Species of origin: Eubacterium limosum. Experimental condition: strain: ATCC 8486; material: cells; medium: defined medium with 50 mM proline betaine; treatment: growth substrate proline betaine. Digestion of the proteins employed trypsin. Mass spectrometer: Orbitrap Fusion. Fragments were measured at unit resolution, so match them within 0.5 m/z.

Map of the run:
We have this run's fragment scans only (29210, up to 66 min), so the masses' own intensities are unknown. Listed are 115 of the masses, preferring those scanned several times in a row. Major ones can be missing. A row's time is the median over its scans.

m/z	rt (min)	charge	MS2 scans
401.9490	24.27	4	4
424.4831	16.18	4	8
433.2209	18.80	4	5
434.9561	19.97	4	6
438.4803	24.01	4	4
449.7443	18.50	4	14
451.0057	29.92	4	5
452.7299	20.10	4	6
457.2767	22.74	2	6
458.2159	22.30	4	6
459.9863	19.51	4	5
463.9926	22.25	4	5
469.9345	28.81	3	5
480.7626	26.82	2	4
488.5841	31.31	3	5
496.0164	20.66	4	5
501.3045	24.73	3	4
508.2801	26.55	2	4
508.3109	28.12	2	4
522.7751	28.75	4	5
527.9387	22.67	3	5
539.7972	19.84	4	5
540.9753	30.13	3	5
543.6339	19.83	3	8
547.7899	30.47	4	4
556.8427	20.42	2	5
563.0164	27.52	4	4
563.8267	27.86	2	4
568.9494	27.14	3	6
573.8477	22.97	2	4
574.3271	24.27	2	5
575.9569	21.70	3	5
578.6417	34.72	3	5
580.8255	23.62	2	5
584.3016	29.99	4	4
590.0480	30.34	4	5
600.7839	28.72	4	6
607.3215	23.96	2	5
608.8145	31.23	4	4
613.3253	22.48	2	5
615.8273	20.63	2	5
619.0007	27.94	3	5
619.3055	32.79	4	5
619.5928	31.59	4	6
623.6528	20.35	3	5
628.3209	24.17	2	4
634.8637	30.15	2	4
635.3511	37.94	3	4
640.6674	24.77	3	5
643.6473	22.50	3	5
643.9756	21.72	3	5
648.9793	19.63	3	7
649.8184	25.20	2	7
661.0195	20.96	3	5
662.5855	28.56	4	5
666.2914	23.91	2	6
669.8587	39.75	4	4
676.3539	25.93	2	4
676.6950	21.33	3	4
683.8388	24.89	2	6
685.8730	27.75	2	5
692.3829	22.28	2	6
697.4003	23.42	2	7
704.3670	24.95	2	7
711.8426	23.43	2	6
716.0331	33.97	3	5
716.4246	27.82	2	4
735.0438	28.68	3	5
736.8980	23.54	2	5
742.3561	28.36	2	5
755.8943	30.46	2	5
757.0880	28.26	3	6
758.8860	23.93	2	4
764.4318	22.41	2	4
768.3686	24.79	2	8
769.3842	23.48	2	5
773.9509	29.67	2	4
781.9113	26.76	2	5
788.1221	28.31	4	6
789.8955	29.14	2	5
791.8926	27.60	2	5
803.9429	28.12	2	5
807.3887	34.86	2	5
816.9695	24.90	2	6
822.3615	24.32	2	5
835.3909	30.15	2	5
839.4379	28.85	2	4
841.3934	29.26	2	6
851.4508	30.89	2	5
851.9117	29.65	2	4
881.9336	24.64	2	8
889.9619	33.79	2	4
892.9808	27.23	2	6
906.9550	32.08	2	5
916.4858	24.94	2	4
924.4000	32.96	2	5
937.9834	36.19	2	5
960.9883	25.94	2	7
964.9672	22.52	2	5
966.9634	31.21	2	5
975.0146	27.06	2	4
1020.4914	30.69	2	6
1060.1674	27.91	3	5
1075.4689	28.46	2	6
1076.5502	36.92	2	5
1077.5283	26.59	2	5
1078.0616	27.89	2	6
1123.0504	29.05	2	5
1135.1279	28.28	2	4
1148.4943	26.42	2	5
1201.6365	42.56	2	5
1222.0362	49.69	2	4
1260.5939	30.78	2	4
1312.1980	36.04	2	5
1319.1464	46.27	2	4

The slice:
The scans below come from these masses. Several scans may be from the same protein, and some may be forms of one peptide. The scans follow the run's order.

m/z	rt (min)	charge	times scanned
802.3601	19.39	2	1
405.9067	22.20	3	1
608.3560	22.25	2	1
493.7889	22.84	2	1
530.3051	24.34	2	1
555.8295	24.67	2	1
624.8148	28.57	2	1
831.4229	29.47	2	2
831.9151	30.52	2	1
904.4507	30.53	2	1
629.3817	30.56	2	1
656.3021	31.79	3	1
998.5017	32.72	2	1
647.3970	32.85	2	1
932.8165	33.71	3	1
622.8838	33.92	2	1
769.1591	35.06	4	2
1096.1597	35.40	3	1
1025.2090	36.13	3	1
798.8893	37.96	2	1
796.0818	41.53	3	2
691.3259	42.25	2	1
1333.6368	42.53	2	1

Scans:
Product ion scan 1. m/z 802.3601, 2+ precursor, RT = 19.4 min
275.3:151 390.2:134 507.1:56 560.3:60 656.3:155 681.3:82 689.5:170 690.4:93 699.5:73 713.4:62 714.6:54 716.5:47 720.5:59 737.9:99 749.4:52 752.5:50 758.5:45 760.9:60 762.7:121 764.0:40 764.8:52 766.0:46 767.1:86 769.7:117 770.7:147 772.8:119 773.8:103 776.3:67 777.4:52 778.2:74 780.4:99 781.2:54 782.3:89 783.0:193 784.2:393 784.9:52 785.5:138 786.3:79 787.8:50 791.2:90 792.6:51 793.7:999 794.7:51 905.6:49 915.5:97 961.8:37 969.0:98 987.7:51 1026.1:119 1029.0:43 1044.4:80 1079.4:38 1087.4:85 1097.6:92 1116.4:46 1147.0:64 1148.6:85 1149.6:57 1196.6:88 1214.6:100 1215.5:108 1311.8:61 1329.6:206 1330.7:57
Ion assignments:
275.3 y3
390.2 y4
737.9 y14^2
793.7 precursor-18^2
1196.6 b11-18
1214.6 b11
1329.6 b12
1330.7 b12+i
Proposed peptide: EGESLSFVYDSDAGK
Chance of being right: 60%
Source protein: Phytochrome-like protein cph2 (cph2_7, A0A6N3CPC9), if the peptide is right

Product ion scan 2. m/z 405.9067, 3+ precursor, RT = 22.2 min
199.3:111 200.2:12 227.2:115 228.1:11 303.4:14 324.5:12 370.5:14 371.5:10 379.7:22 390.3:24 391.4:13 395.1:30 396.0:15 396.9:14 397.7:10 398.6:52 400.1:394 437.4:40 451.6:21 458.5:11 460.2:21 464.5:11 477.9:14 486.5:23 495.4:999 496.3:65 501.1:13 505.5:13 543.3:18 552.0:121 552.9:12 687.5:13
Ion assignments:
199.3 a2
227.2 b2
395.1 y7^2
451.6 y8^2
486.5 y9-18^2
495.4 y9^2
552.0 y10^2
Proposed peptide: ILSIGSVQDKR
Chance of being right: 98%
Source protein: Chorismate synthase (aroC, A0ABT5UR36)

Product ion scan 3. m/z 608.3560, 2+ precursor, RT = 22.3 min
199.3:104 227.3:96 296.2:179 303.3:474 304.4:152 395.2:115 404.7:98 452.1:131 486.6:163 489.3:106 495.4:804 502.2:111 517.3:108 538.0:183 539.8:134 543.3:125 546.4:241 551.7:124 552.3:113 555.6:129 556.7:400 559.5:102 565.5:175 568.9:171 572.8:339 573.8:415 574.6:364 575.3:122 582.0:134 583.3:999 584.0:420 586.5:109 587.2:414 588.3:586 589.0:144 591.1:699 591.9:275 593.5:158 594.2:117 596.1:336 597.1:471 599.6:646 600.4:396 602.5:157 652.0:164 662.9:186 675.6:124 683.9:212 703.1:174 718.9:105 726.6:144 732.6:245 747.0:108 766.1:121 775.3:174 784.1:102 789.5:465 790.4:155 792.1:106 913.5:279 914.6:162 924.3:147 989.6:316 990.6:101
Ion assignments:
199.3 a2
227.3 b2
296.2 b3-18
303.3 y2
495.4 y9^2
546.4 y4
599.6 precursor-18^2
732.6 y6
789.5 y7
790.4 y7+i
913.5 b9
914.6 b9+i
989.6 y9
990.6 y9+i
Proposed peptide: ILSIGSVQDKR
Chance of being right: 99%
Source protein: Chorismate synthase (aroC, A0ABT5UR36)

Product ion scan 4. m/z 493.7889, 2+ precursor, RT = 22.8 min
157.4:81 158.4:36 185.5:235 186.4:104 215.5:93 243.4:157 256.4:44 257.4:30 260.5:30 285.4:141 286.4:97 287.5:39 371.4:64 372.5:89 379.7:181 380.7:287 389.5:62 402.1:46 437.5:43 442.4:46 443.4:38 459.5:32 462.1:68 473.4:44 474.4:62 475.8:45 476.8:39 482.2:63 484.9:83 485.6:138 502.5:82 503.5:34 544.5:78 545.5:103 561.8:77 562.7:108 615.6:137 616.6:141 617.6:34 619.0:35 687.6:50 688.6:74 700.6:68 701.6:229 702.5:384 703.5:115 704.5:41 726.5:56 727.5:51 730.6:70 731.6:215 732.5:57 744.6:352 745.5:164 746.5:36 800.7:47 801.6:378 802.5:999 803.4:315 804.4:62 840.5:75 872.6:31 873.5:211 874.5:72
Ion assignments:
157.4 a2
185.5 b2
243.4 y2-17
256.4 b3
260.5 y2
371.4 b4
442.4 b5
473.4 y4
544.5 y5
615.6 y6
726.5 b8
730.6 y7
801.6 y8
872.6 y9
Proposed peptide: IAADAANVLK via the M+1 peak
Chance of being right: 98%
Source protein: Phosphomethylpyrimidine synthase (B2M23_05585, A0AAC9QSP2)

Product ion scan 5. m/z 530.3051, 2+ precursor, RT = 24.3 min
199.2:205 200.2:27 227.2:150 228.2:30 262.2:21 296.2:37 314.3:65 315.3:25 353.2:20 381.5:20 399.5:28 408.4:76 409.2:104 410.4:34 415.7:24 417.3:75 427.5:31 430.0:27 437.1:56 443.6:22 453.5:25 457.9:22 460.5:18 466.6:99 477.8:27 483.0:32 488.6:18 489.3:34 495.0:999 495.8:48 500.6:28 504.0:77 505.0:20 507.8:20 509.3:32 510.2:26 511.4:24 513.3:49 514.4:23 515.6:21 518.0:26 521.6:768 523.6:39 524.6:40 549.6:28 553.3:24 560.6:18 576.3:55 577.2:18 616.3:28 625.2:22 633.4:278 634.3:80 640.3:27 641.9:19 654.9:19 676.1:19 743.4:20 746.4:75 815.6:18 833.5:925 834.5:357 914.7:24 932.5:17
Against scan 3, this peptide measures about 156.10 Da lighter. Shared peaks include that scan's b2. Moved by the same mass, divided by the ion's charge: scan 3's y6 to 576.3 (y5 here), y7 to 633.4 (y6 here), y9 to 833.5 (y8 here), y9^2 to 417.3 (y8^2 here).
Ion assignments:
199.2 a2
227.2 b2
262.2 y2
296.2 b3-18
314.3 b3
409.2 b4-18
410.4 b4-18+i
417.3 y8^2
489.3 y4
521.6 precursor-18^2
553.3 b6-18
576.3 y5
577.2 y5+i
633.4 y6
634.3 y6+i
746.4 y7
833.5 y8
834.5 y8+i
Proposed peptide: ILSIGSVQDK
Chance of being right: 99%
Source protein: Chorismate synthase (aroC, A0ABT5UR36)

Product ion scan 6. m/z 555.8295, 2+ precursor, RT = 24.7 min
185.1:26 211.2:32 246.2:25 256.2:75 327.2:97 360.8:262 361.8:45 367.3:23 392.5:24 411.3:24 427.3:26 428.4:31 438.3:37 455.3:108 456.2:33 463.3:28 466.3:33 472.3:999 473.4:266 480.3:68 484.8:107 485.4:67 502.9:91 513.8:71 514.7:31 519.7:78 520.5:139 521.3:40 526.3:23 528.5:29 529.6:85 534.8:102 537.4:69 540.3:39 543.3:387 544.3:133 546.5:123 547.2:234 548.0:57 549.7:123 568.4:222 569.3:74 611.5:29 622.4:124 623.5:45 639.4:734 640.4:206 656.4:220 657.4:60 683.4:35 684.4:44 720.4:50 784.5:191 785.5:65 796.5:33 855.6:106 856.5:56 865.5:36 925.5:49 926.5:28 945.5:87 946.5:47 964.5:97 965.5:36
Ion assignments:
246.2 y2
256.2 b3
327.2 b4
428.4 y8^2
438.3 b5-17
455.3 b5
456.2 b5+i
472.3 y4
473.4 y4+i
484.8 y9^2
520.5 y10^2
526.3 y5-17
540.3 a6
543.3 y5
544.3 y5+i
568.4 b6
569.3 b6+i
622.4 b7-17
623.5 b7-17+i
639.4 b7
640.4 b7+i
656.4 y6
657.4 y6+i
784.5 y7
785.5 y7+i
855.6 y8
856.5 y8+i
865.5 b9
964.5 b10
965.5 b10+i
Proposed peptide: AALAQIAPEVK
Chance of being right: 99%
Source protein: Chorismate synthase (aroC, A0ABT5UR36)

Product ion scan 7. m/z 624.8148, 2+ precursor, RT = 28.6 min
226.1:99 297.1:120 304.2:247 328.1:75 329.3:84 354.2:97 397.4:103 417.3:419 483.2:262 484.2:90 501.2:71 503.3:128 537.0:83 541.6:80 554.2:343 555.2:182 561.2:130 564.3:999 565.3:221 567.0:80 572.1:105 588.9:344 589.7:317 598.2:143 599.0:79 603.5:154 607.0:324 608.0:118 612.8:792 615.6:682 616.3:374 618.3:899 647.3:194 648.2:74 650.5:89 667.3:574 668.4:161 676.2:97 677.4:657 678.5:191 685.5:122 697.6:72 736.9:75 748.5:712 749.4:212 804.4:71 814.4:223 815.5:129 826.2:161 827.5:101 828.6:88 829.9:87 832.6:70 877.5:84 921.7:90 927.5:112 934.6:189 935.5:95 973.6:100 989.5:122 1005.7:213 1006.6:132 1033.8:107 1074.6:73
Ion assignments:
226.1 b2-18
297.1 b3-18
304.2 y2
354.2 b4-18
417.3 y3
483.2 b5-18
501.2 b5
503.3 y9^2
554.2 b6-18
564.3 y4
565.3 y4+i
572.1 b6
615.6 precursor-18^2
667.3 b7-18
668.4 b7-18+i
677.4 y5
678.5 y5+i
685.5 b7
748.5 y6
749.4 y6+i
804.4 a8
814.4 b8-18
815.5 b8-18+i
832.6 b8
877.5 y7
927.5 b9-18
934.6 y8
935.5 y8+i
1005.7 y9
1006.6 y9+i
1074.6 b10
Proposed peptide: ENAGEALFLER
Chance of being right: 99%
Source protein: Phosphoglycolate phosphatase (B2M23_06680, A0AAC9QT86)

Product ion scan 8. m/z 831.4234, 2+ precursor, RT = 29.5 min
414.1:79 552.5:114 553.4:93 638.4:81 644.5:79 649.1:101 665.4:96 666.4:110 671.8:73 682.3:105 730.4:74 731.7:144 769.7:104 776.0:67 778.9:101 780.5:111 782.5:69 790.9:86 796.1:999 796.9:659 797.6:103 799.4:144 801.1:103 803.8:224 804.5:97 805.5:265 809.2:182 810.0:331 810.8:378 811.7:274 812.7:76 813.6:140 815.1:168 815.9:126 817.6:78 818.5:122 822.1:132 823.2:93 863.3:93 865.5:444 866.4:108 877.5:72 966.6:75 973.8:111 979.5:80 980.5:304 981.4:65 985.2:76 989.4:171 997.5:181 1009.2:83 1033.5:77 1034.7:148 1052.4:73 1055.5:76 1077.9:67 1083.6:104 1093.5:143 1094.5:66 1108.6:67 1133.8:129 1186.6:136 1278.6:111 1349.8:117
Ion assignments:
665.4 b7-17
682.3 b7
780.5 b8-17
796.1 y14^2
865.5 y7
866.4 y7+i
877.5 b9-17
980.5 y8
981.4 y8+i
1093.5 y9
1094.5 y9+i
1186.6 b11
1278.6 y11
1349.8 y12
Proposed peptide: AQIANALDPEYLESK
Chance of being right: 99%
Source protein: Phosphomethylpyrimidine synthase (B2M23_05585, A0AAC9QSP2)

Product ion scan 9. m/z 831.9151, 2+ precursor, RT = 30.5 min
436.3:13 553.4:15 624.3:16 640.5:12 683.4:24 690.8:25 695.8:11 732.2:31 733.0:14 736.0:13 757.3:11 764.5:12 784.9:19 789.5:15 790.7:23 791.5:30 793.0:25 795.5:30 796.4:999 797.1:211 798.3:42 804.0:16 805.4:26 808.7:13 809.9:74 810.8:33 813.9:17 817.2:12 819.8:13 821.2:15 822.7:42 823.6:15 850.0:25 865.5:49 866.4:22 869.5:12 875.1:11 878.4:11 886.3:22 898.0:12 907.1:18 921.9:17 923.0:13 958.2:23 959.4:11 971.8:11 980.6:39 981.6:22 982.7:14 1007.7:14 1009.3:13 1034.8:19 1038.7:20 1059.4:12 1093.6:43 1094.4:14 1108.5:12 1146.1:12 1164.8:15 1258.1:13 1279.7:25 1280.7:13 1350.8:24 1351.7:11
Compared with scan 8, this peptide measures about 0.98 Da heavier. Recurring here: that scan's y7, y8, y9 and y14^2.
Ion assignments:
683.4 b7
796.4 y14^2
865.5 y7
866.4 y7+i
980.6 y8
981.6 y8+i
1093.6 y9
1094.4 y9+i
1279.7 y11
1280.7 y11+i
1350.8 y12
1351.7 y12+i
Proposed peptide: AQIAN(+0.98)ALDPEYLESK
Chance of being right: 95%
Source protein: Phosphomethylpyrimidine synthase (B2M23_05585, A0AAC9QSP2)

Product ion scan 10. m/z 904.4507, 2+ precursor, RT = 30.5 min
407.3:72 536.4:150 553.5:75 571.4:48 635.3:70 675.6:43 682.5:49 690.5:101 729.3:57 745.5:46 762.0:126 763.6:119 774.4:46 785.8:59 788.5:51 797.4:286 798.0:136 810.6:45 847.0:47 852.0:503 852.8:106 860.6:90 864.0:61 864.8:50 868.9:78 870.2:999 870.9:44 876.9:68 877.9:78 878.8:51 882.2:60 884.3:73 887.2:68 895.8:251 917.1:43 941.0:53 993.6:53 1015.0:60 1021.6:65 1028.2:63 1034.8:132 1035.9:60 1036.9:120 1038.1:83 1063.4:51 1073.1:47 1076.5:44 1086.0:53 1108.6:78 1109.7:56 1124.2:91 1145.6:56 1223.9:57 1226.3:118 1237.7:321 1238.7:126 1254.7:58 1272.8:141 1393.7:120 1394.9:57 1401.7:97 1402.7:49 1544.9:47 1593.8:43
Ion assignments:
407.3 y3
536.4 y4
553.5 b6-18
571.4 b6
635.3 y5
682.5 b7-18
745.5 y6-18
762.0 y13^2
763.6 y6
797.4 b8-18 or y14^2
895.8 precursor-18^2
993.6 y8
1108.6 y9
1109.7 y9+i
1145.6 a11
1237.7 y10
1238.7 y10+i
1254.7 b12-18
1272.8 b12
1393.7 y12
1394.9 y12+i
1401.7 b13
1402.7 b13+i
1593.8 y14
Proposed peptide: TIAEGVEDTEQVEFLK
Chance of being right: 99%
Source protein: Phytochrome-like protein cph2 (cph2_7, A0A6N3CPC9)

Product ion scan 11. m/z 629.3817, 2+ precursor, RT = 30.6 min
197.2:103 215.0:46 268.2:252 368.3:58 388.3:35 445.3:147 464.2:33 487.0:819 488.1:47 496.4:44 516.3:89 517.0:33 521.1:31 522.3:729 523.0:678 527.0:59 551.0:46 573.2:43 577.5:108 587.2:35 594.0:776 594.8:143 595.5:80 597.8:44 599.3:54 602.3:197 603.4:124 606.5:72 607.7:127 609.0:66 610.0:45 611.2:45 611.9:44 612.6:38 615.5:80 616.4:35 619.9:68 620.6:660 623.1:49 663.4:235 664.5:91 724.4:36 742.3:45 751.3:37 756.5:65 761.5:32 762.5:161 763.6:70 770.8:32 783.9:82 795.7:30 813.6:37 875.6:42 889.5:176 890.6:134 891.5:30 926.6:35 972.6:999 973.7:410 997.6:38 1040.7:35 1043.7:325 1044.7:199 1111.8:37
Ion assignments:
197.2 b2-18
215.0 b2
268.2 b3-18
388.3 y4
445.3 y5
487.0 y10^2
496.4 b5
516.3 y6
522.3 y11^2
577.5 b6-18
595.5 b6
620.6 precursor-18^2
663.4 y7
664.5 y7+i
724.4 b7-18
762.5 y8
763.6 y8+i
813.6 b8
875.6 y9
972.6 y10
973.7 y10+i
1040.7 b11
1043.7 y11
1044.7 y11+i
1111.8 b12
Proposed peptide: LTAPIVFAGAVAK
Chance of being right: 99%
Source protein: Chorismate synthase (aroC, A0ABT5UR36)

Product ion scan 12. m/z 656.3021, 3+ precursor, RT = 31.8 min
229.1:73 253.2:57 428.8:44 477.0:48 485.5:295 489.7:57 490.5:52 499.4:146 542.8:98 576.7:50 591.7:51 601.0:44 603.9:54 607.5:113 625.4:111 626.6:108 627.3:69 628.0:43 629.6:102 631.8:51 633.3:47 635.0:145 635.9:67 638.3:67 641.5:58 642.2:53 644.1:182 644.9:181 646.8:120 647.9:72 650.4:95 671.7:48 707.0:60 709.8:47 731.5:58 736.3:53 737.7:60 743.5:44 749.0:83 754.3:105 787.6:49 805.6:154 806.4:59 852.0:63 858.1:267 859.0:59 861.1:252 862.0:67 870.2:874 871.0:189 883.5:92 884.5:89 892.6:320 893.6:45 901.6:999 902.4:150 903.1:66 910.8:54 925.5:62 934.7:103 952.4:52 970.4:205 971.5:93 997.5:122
Ion assignments:
229.1 b2
253.2 y2
499.4 b8^2
625.4 y5
650.4 precursor-18^3
749.0 y12^2
754.3 y6
805.6 y13^2
858.1 b14^2
861.1 y14-18^2
870.2 y14^2
883.5 y7
892.6 b15-18^2
901.6 b15^2
934.7 y15^2
970.4 y8
971.5 y8+i
997.5 b8
Proposed peptide: VEELEHFLSEEKDESF
Chance of being right: 99%
Source protein: Phosphoglycolate phosphatase (B2M23_06680, A0AAC9QT86)

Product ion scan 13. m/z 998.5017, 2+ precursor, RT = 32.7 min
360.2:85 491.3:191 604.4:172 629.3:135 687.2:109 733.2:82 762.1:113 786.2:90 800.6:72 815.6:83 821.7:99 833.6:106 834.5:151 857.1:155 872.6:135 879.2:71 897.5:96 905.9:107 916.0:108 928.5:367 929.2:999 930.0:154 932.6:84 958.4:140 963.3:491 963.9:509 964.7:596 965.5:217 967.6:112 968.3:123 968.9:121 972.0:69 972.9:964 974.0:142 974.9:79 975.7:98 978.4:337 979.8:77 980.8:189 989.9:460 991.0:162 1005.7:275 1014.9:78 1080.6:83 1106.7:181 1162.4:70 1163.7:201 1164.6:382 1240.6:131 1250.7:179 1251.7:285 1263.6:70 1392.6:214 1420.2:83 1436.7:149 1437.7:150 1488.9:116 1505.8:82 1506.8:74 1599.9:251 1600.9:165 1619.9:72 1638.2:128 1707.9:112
Ion assignments:
360.2 y3
491.3 y4
604.4 y5
800.6 y14^2
815.6 b7-18
833.6 b7
834.5 y7
857.1 y15^2
872.6 b8-18
989.9 precursor-18^2
1005.7 y9
1106.7 y10
1163.7 y11
1250.7 y12
1263.6 b12
1436.7 y13
1437.7 y13+i
1488.9 b14-17
1505.8 b14
1506.8 b14+i
1599.9 y14
1600.9 y14+i
1619.9 b15-17
1707.9 b16
Proposed peptide: IAVIYWSGTGNTELMANR
Chance of being right: 99%
Source protein: Flavodoxin (B2M23_20255, A0AAC9QY90)

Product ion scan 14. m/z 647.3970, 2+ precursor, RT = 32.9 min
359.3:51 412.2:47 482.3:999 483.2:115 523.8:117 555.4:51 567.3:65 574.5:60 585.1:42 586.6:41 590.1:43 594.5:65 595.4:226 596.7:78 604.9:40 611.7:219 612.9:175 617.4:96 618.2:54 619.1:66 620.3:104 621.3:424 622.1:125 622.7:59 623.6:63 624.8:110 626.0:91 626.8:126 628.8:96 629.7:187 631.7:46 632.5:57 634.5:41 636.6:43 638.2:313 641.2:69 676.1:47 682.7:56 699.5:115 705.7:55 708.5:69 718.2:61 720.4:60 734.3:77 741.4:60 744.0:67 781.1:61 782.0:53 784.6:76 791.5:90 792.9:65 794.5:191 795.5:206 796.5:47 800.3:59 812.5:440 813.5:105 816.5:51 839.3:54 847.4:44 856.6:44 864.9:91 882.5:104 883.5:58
Ion assignments:
412.2 b4
482.3 y4
483.2 y4+i
595.4 y5
638.2 precursor-18^2
699.5 b7
708.5 y6
794.5 b8-18
795.5 y7
796.5 y7+i
812.5 b8
813.5 b8+i
882.5 y8
883.5 y8+i
Proposed peptide: INAISSIIPPLR
Chance of being right: 90%
Source protein: Histidine kinase (B2M23_03520, A0AAC9QS82)

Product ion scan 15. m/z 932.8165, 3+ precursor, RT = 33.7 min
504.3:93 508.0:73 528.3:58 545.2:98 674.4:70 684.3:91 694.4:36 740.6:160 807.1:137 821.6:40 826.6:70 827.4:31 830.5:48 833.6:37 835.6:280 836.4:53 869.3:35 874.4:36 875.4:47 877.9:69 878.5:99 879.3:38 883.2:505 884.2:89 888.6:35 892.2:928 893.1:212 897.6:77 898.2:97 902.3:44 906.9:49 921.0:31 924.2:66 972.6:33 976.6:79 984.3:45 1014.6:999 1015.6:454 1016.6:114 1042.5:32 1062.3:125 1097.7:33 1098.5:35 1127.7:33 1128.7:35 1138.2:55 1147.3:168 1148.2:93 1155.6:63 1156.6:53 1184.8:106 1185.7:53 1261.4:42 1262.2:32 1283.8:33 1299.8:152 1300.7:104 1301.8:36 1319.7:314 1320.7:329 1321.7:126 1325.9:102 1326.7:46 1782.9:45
Ion assignments:
504.3 y4
508.0 y10^2
674.4 y6
684.3 b15-18^2 or b15-17^2
740.6 b16-18^2
807.1 b17^2
821.6 y17^2
830.5 y8
835.6 b18^2
877.9 y18^2
883.2 b19-18^2
892.2 b19^2
984.3 b21^2
1014.6 y10
1015.6 y10+i
1042.5 b11
1062.3 b23^2
1097.7 b24^2
1127.7 y11
1138.2 b25-18^2
1147.3 b25^2
1155.6 b12
1156.6 b12+i
1184.8 y12
1185.7 y12+i
1261.4 b27^2
1283.8 b14
1299.8 y13
1300.7 y13+i
1325.9 b28^2
1782.9 b19
Proposed peptide: VSVFGESHGAAIGATIDGLPSGVAVDLEK
Chance of being right: 90%
Source protein: Chorismate synthase (aroC, A0ABT5UR36)

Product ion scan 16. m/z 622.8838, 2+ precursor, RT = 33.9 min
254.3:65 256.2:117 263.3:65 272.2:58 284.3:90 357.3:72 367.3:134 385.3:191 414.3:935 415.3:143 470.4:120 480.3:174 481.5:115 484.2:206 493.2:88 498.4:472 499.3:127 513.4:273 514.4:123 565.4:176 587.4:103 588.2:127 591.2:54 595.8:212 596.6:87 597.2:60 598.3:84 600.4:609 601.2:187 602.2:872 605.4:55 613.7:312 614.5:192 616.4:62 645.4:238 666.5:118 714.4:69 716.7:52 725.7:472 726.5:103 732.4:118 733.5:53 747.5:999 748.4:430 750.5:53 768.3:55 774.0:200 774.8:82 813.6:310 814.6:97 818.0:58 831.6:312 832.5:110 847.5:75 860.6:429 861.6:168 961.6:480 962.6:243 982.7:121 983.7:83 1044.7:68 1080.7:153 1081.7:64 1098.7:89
Ion assignments:
254.3 b3-18
272.2 b3
357.3 a4
367.3 b4-18
385.3 b4
414.3 y4
415.3 y4+i
470.4 a5
480.3 b5-18
498.4 b5
499.3 b5+i
513.4 y5
514.4 y5+i
600.4 y6
601.2 y6+i
613.7 precursor-18^2
645.4 b6
714.4 b7-18
732.4 b7
733.5 b7+i
747.5 y7
748.4 y7+i
813.6 b8-18
814.6 b8-18+i
831.6 b8
832.5 b8+i
860.6 y8
861.6 y8+i
1044.7 y10
1080.7 b11-18
1098.7 b11
Proposed peptide: LSALLFSVPAVK
Chance of being right: 99%
Source protein: Chorismate synthase (aroC, A0ABT5UR36)

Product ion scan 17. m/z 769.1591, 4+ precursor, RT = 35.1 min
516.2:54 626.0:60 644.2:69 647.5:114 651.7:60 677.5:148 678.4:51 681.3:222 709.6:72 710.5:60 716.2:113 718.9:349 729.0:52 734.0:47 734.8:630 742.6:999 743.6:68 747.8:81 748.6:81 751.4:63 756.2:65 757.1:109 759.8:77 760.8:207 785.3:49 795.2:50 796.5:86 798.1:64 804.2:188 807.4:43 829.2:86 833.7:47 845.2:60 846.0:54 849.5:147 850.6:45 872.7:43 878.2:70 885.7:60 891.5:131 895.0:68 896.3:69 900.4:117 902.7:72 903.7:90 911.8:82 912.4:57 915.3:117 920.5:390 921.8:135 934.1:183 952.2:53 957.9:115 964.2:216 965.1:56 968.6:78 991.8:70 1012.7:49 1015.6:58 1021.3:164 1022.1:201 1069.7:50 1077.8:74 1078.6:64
Ion assignments:
516.2 y4
647.5 y5
748.6 y6
751.4 b8-17
849.5 y7
850.6 y7+i
900.4 b18^2
920.5 y8
964.2 y27^3
1012.7 b10
1015.6 y9-18
1021.3 b20^2
Proposed peptide: ALEAGVQVMIEGPGHVPLNQIATTMQLQK
Chance of being right: 90%
Source protein: Phosphomethylpyrimidine synthase (B2M23_05585, A0AAC9QSP2)

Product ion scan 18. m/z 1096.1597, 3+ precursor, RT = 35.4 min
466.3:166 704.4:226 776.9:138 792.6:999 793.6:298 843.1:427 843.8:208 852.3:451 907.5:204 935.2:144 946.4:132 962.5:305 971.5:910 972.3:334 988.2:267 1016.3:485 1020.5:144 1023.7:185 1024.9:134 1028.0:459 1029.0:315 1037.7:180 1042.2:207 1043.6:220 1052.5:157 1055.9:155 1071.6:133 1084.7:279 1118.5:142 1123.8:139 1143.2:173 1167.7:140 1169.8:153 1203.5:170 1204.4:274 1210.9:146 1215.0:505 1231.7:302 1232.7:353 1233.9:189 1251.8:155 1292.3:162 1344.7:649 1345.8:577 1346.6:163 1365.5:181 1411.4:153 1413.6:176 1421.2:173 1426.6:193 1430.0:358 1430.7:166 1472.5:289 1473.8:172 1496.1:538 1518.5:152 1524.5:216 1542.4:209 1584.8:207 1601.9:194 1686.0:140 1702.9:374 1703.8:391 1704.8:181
Ion assignments:
466.3 y4
704.4 b7
792.6 b15-18^2 or y14^2
843.1 y15^2
852.3 b16^2
907.5 y16^2
962.5 y17-18^2
971.5 y17^2
1028.0 y18^2
1084.7 y19^2
1118.5 b11
1143.2 b22-18^2
1169.8 y21^2
1231.7 b12
1344.7 b13
1345.8 b13+i
1430.0 y25^2
1601.9 b15
1702.9 b16
1703.8 b16+i
Proposed peptide: EAGAVLYDEGLIIQETPDSDGEEEC(+57.02)VDFGK via the M+1 peak
Chance of being right: 90%
Source protein: Flavodoxin (B2M23_20255, A0AAC9QY90)

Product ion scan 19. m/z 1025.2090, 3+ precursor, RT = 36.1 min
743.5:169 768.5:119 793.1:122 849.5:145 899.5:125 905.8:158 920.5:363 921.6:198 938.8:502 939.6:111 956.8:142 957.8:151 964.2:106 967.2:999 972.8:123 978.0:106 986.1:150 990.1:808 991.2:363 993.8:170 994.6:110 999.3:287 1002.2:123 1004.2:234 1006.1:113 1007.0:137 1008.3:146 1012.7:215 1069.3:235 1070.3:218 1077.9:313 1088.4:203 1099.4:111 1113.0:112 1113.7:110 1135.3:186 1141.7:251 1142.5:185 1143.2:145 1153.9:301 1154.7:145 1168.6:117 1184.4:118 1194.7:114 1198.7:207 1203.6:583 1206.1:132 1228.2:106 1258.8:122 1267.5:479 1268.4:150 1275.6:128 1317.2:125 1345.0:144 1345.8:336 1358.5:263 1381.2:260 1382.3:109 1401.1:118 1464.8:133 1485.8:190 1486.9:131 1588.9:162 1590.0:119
Ion assignments:
743.5 y13^2
768.5 b8
793.1 y14^2
849.5 y7
899.5 b9
920.5 y8
921.6 y8+i
938.8 y17^2
967.2 y18^2
1077.9 b21^2
1088.4 y20^2
1141.7 b11
1142.5 b11+i
1153.9 y21^2
1198.7 b12
1267.5 y23^2
1275.6 y11
1485.8 y13
1486.9 y13+i
1588.9 b16
1590.0 b16+i
Proposed peptide: ALEAGVQVMIEGPGHVPLNQIATTMQLQK
Chance of being right: 99%
Source protein: Phosphomethylpyrimidine synthase (B2M23_05585, A0AAC9QSP2)

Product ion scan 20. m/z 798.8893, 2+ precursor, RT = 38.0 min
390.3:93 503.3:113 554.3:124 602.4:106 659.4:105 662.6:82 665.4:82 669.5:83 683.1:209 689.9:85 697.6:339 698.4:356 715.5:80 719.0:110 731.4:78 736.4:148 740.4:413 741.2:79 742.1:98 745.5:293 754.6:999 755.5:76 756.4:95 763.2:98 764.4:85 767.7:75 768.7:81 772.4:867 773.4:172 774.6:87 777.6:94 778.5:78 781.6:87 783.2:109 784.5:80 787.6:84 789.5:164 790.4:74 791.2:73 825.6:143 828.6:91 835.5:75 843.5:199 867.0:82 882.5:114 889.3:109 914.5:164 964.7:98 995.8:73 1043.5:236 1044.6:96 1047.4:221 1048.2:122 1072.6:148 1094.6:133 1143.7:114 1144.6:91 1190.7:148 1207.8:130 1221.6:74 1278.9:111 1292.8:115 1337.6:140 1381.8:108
Ion assignments:
554.3 y5
659.4 b6
665.4 y6-18
669.5 b12^2
736.4 y7-18
754.6 b14^2 or y7
772.4 b7
773.4 b7+i
825.6 y8 or b8-18
843.5 b8
914.5 b9
1043.5 b10
1044.6 b10+i
1190.7 b11
1221.6 y12
1337.6 b12
1381.8 y13
Proposed peptide: SKC(+57.02)PADIAAEFFGIA
Chance of being right: 99%
Source protein: Phosphomethylpyrimidine synthase (B2M23_05585, A0AAC9QSP2)

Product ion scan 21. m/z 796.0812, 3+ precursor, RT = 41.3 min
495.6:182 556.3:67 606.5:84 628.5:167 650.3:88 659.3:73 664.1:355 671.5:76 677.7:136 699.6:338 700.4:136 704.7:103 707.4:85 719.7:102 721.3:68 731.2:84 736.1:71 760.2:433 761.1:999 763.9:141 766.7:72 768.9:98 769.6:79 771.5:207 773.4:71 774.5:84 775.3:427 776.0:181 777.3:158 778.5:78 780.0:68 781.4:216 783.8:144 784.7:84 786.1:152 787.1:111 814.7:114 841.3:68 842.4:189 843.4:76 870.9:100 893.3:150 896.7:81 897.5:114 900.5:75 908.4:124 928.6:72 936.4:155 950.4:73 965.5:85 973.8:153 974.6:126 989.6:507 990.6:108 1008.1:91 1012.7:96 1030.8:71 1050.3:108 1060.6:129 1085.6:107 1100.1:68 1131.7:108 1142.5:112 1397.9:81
Ion assignments:
495.6 y8^2
628.5 b13^2
650.3 y5
664.1 b14^2
699.6 b15^2
771.5 b8
842.4 b9
843.4 b9+i
900.5 y17^2
936.4 y18^2
989.6 y8
990.6 y8+i
1060.6 y9
1085.6 b11
1131.7 y10
1142.5 b12
1397.9 b15
Proposed peptide: AC(+57.02)GVQAALAGWGLAAPEIFNTLR
Chance of being right: 90%
Source protein: Phosphoglycolate phosphatase (B2M23_06680, A0AAC9QT86)

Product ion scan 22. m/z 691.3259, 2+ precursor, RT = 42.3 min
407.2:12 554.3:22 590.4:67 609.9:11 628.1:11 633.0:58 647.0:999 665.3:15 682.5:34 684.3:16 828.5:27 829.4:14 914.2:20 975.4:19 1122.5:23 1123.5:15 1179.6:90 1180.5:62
Against scan 20, the neutral mass is about 215.13 Da lighter. The peaks in common include that scan's y5. Shifted by that mass: scan 20's b10 to 828.5 (b8 here), b11 to 975.4 (b9 here), b12 to 1122.5 (b10 here).
Ion assignments:
407.2 y4
554.3 y5
665.3 y6-18
682.5 precursor-18^2
828.5 b8
829.4 b8+i
975.4 b9
1122.5 b10
1123.5 b10+i
1179.6 b11
1180.5 b11+i
Proposed peptide: C(+57.02)PADIAAEFFGIA
Chance of being right: 90%
Source protein: Phosphomethylpyrimidine synthase (B2M23_05585, A0AAC9QSP2)

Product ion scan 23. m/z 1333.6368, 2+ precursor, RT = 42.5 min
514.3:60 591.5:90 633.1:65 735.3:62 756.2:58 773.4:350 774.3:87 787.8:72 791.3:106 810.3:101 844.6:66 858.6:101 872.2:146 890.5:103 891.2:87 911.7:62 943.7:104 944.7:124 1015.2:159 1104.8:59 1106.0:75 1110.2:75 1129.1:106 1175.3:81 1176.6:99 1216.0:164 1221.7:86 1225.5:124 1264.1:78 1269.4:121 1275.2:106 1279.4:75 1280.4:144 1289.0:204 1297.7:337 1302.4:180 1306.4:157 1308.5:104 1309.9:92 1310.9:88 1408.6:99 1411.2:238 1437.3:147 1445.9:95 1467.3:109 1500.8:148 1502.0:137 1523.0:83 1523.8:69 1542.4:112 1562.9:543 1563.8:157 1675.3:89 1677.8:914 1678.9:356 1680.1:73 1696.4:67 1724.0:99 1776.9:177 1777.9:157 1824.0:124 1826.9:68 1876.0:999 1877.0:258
Ion assignments: nothing assigned
Proposed peptide: unknown

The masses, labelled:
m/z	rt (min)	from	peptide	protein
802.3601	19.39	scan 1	EGESLSFVYDSDAGK (uncertain)	Phytochrome-like protein cph2 (A0A6N3CPC9), if the peptide is right
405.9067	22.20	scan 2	ILSIGSVQDKR	aroC
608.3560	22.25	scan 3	ILSIGSVQDKR	aroC
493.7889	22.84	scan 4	IAADAANVLK via the M+1 peak	Phosphomethylpyrimidine synthase (A0AAC9QSP2)
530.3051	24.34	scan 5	ILSIGSVQDK	aroC
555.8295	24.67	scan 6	AALAQIAPEVK	aroC
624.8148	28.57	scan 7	ENAGEALFLER	Phosphoglycolate phosphatase (A0AAC9QT86)
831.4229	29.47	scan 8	AQIANALDPEYLESK	Phosphomethylpyrimidine synthase (A0AAC9QSP2)
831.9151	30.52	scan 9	AQIAN(+0.98)ALDPEYLESK	Phosphomethylpyrimidine synthase (A0AAC9QSP2)
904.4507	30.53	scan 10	TIAEGVEDTEQVEFLK	Phytochrome-like protein cph2 (A0A6N3CPC9)
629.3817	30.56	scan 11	LTAPIVFAGAVAK	aroC
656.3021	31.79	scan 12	VEELEHFLSEEKDESF	Phosphoglycolate phosphatase (A0AAC9QT86)
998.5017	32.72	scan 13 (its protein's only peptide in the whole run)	IAVIYWSGTGNTELMANR	Flavodoxin (A0AAC9QY90) (rests on one peptide)
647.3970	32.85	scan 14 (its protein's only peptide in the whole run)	INAISSIIPPLR	Histidine kinase (A0AAC9QS82) (rests on one peptide)
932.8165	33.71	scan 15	VSVFGESHGAAIGATIDGLPSGVAVDLEK	aroC
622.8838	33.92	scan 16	LSALLFSVPAVK	aroC
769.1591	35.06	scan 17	ALEAGVQVMIEGPGHVPLNQIATTMQLQK	Phosphomethylpyrimidine synthase (A0AAC9QSP2)
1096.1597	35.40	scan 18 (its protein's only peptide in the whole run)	EAGAVLYDEGLIIQETPDSDGEEEC(+57.02)VDFGK via the M+1 peak	Flavodoxin (A0AAC9QY90) (rests on one peptide)
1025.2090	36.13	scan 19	ALEAGVQVMIEGPGHVPLNQIATTMQLQK	Phosphomethylpyrimidine synthase (A0AAC9QSP2)
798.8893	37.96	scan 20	SKC(+57.02)PADIAAEFFGIA	Phosphomethylpyrimidine synthase (A0AAC9QSP2)
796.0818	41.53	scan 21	AC(+57.02)GVQAALAGWGLAAPEIFNTLR	Phosphoglycolate phosphatase (A0AAC9QT86)
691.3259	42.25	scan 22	C(+57.02)PADIAAEFFGIA	Phosphomethylpyrimidine synthase (A0AAC9QSP2)
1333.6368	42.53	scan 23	unlabelled	-

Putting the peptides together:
- Scans 2, 3, 5, 6, 11, 15 and 16: 6 peptides of Chorismate synthase (aroC, A0ABT5UR36). These scans cover residues 11-39, 130-153, 158-168 and 237-248 of its 357 residues.
- Scans 4, 8, 9, 17, 19, 20 and 22: 5 peptides of Phosphomethylpyrimidine synthase (B2M23_05585, A0AAC9QSP2). These scans cover residues 255-283, 351-360, 383-397 and 413-427 of its 427 residues.
- Scans 7, 12 and 21: 3 peptides of Phosphoglycolate phosphatase (B2M23_06680, A0AAC9QT86). These scans cover residues 181-230 of its 230 residues.
- Scans 13 and 18: 2 peptides of Flavodoxin (B2M23_20255, A0AAC9QY90). These scans cover residues 4-21 and 108-137 of its 142 residues.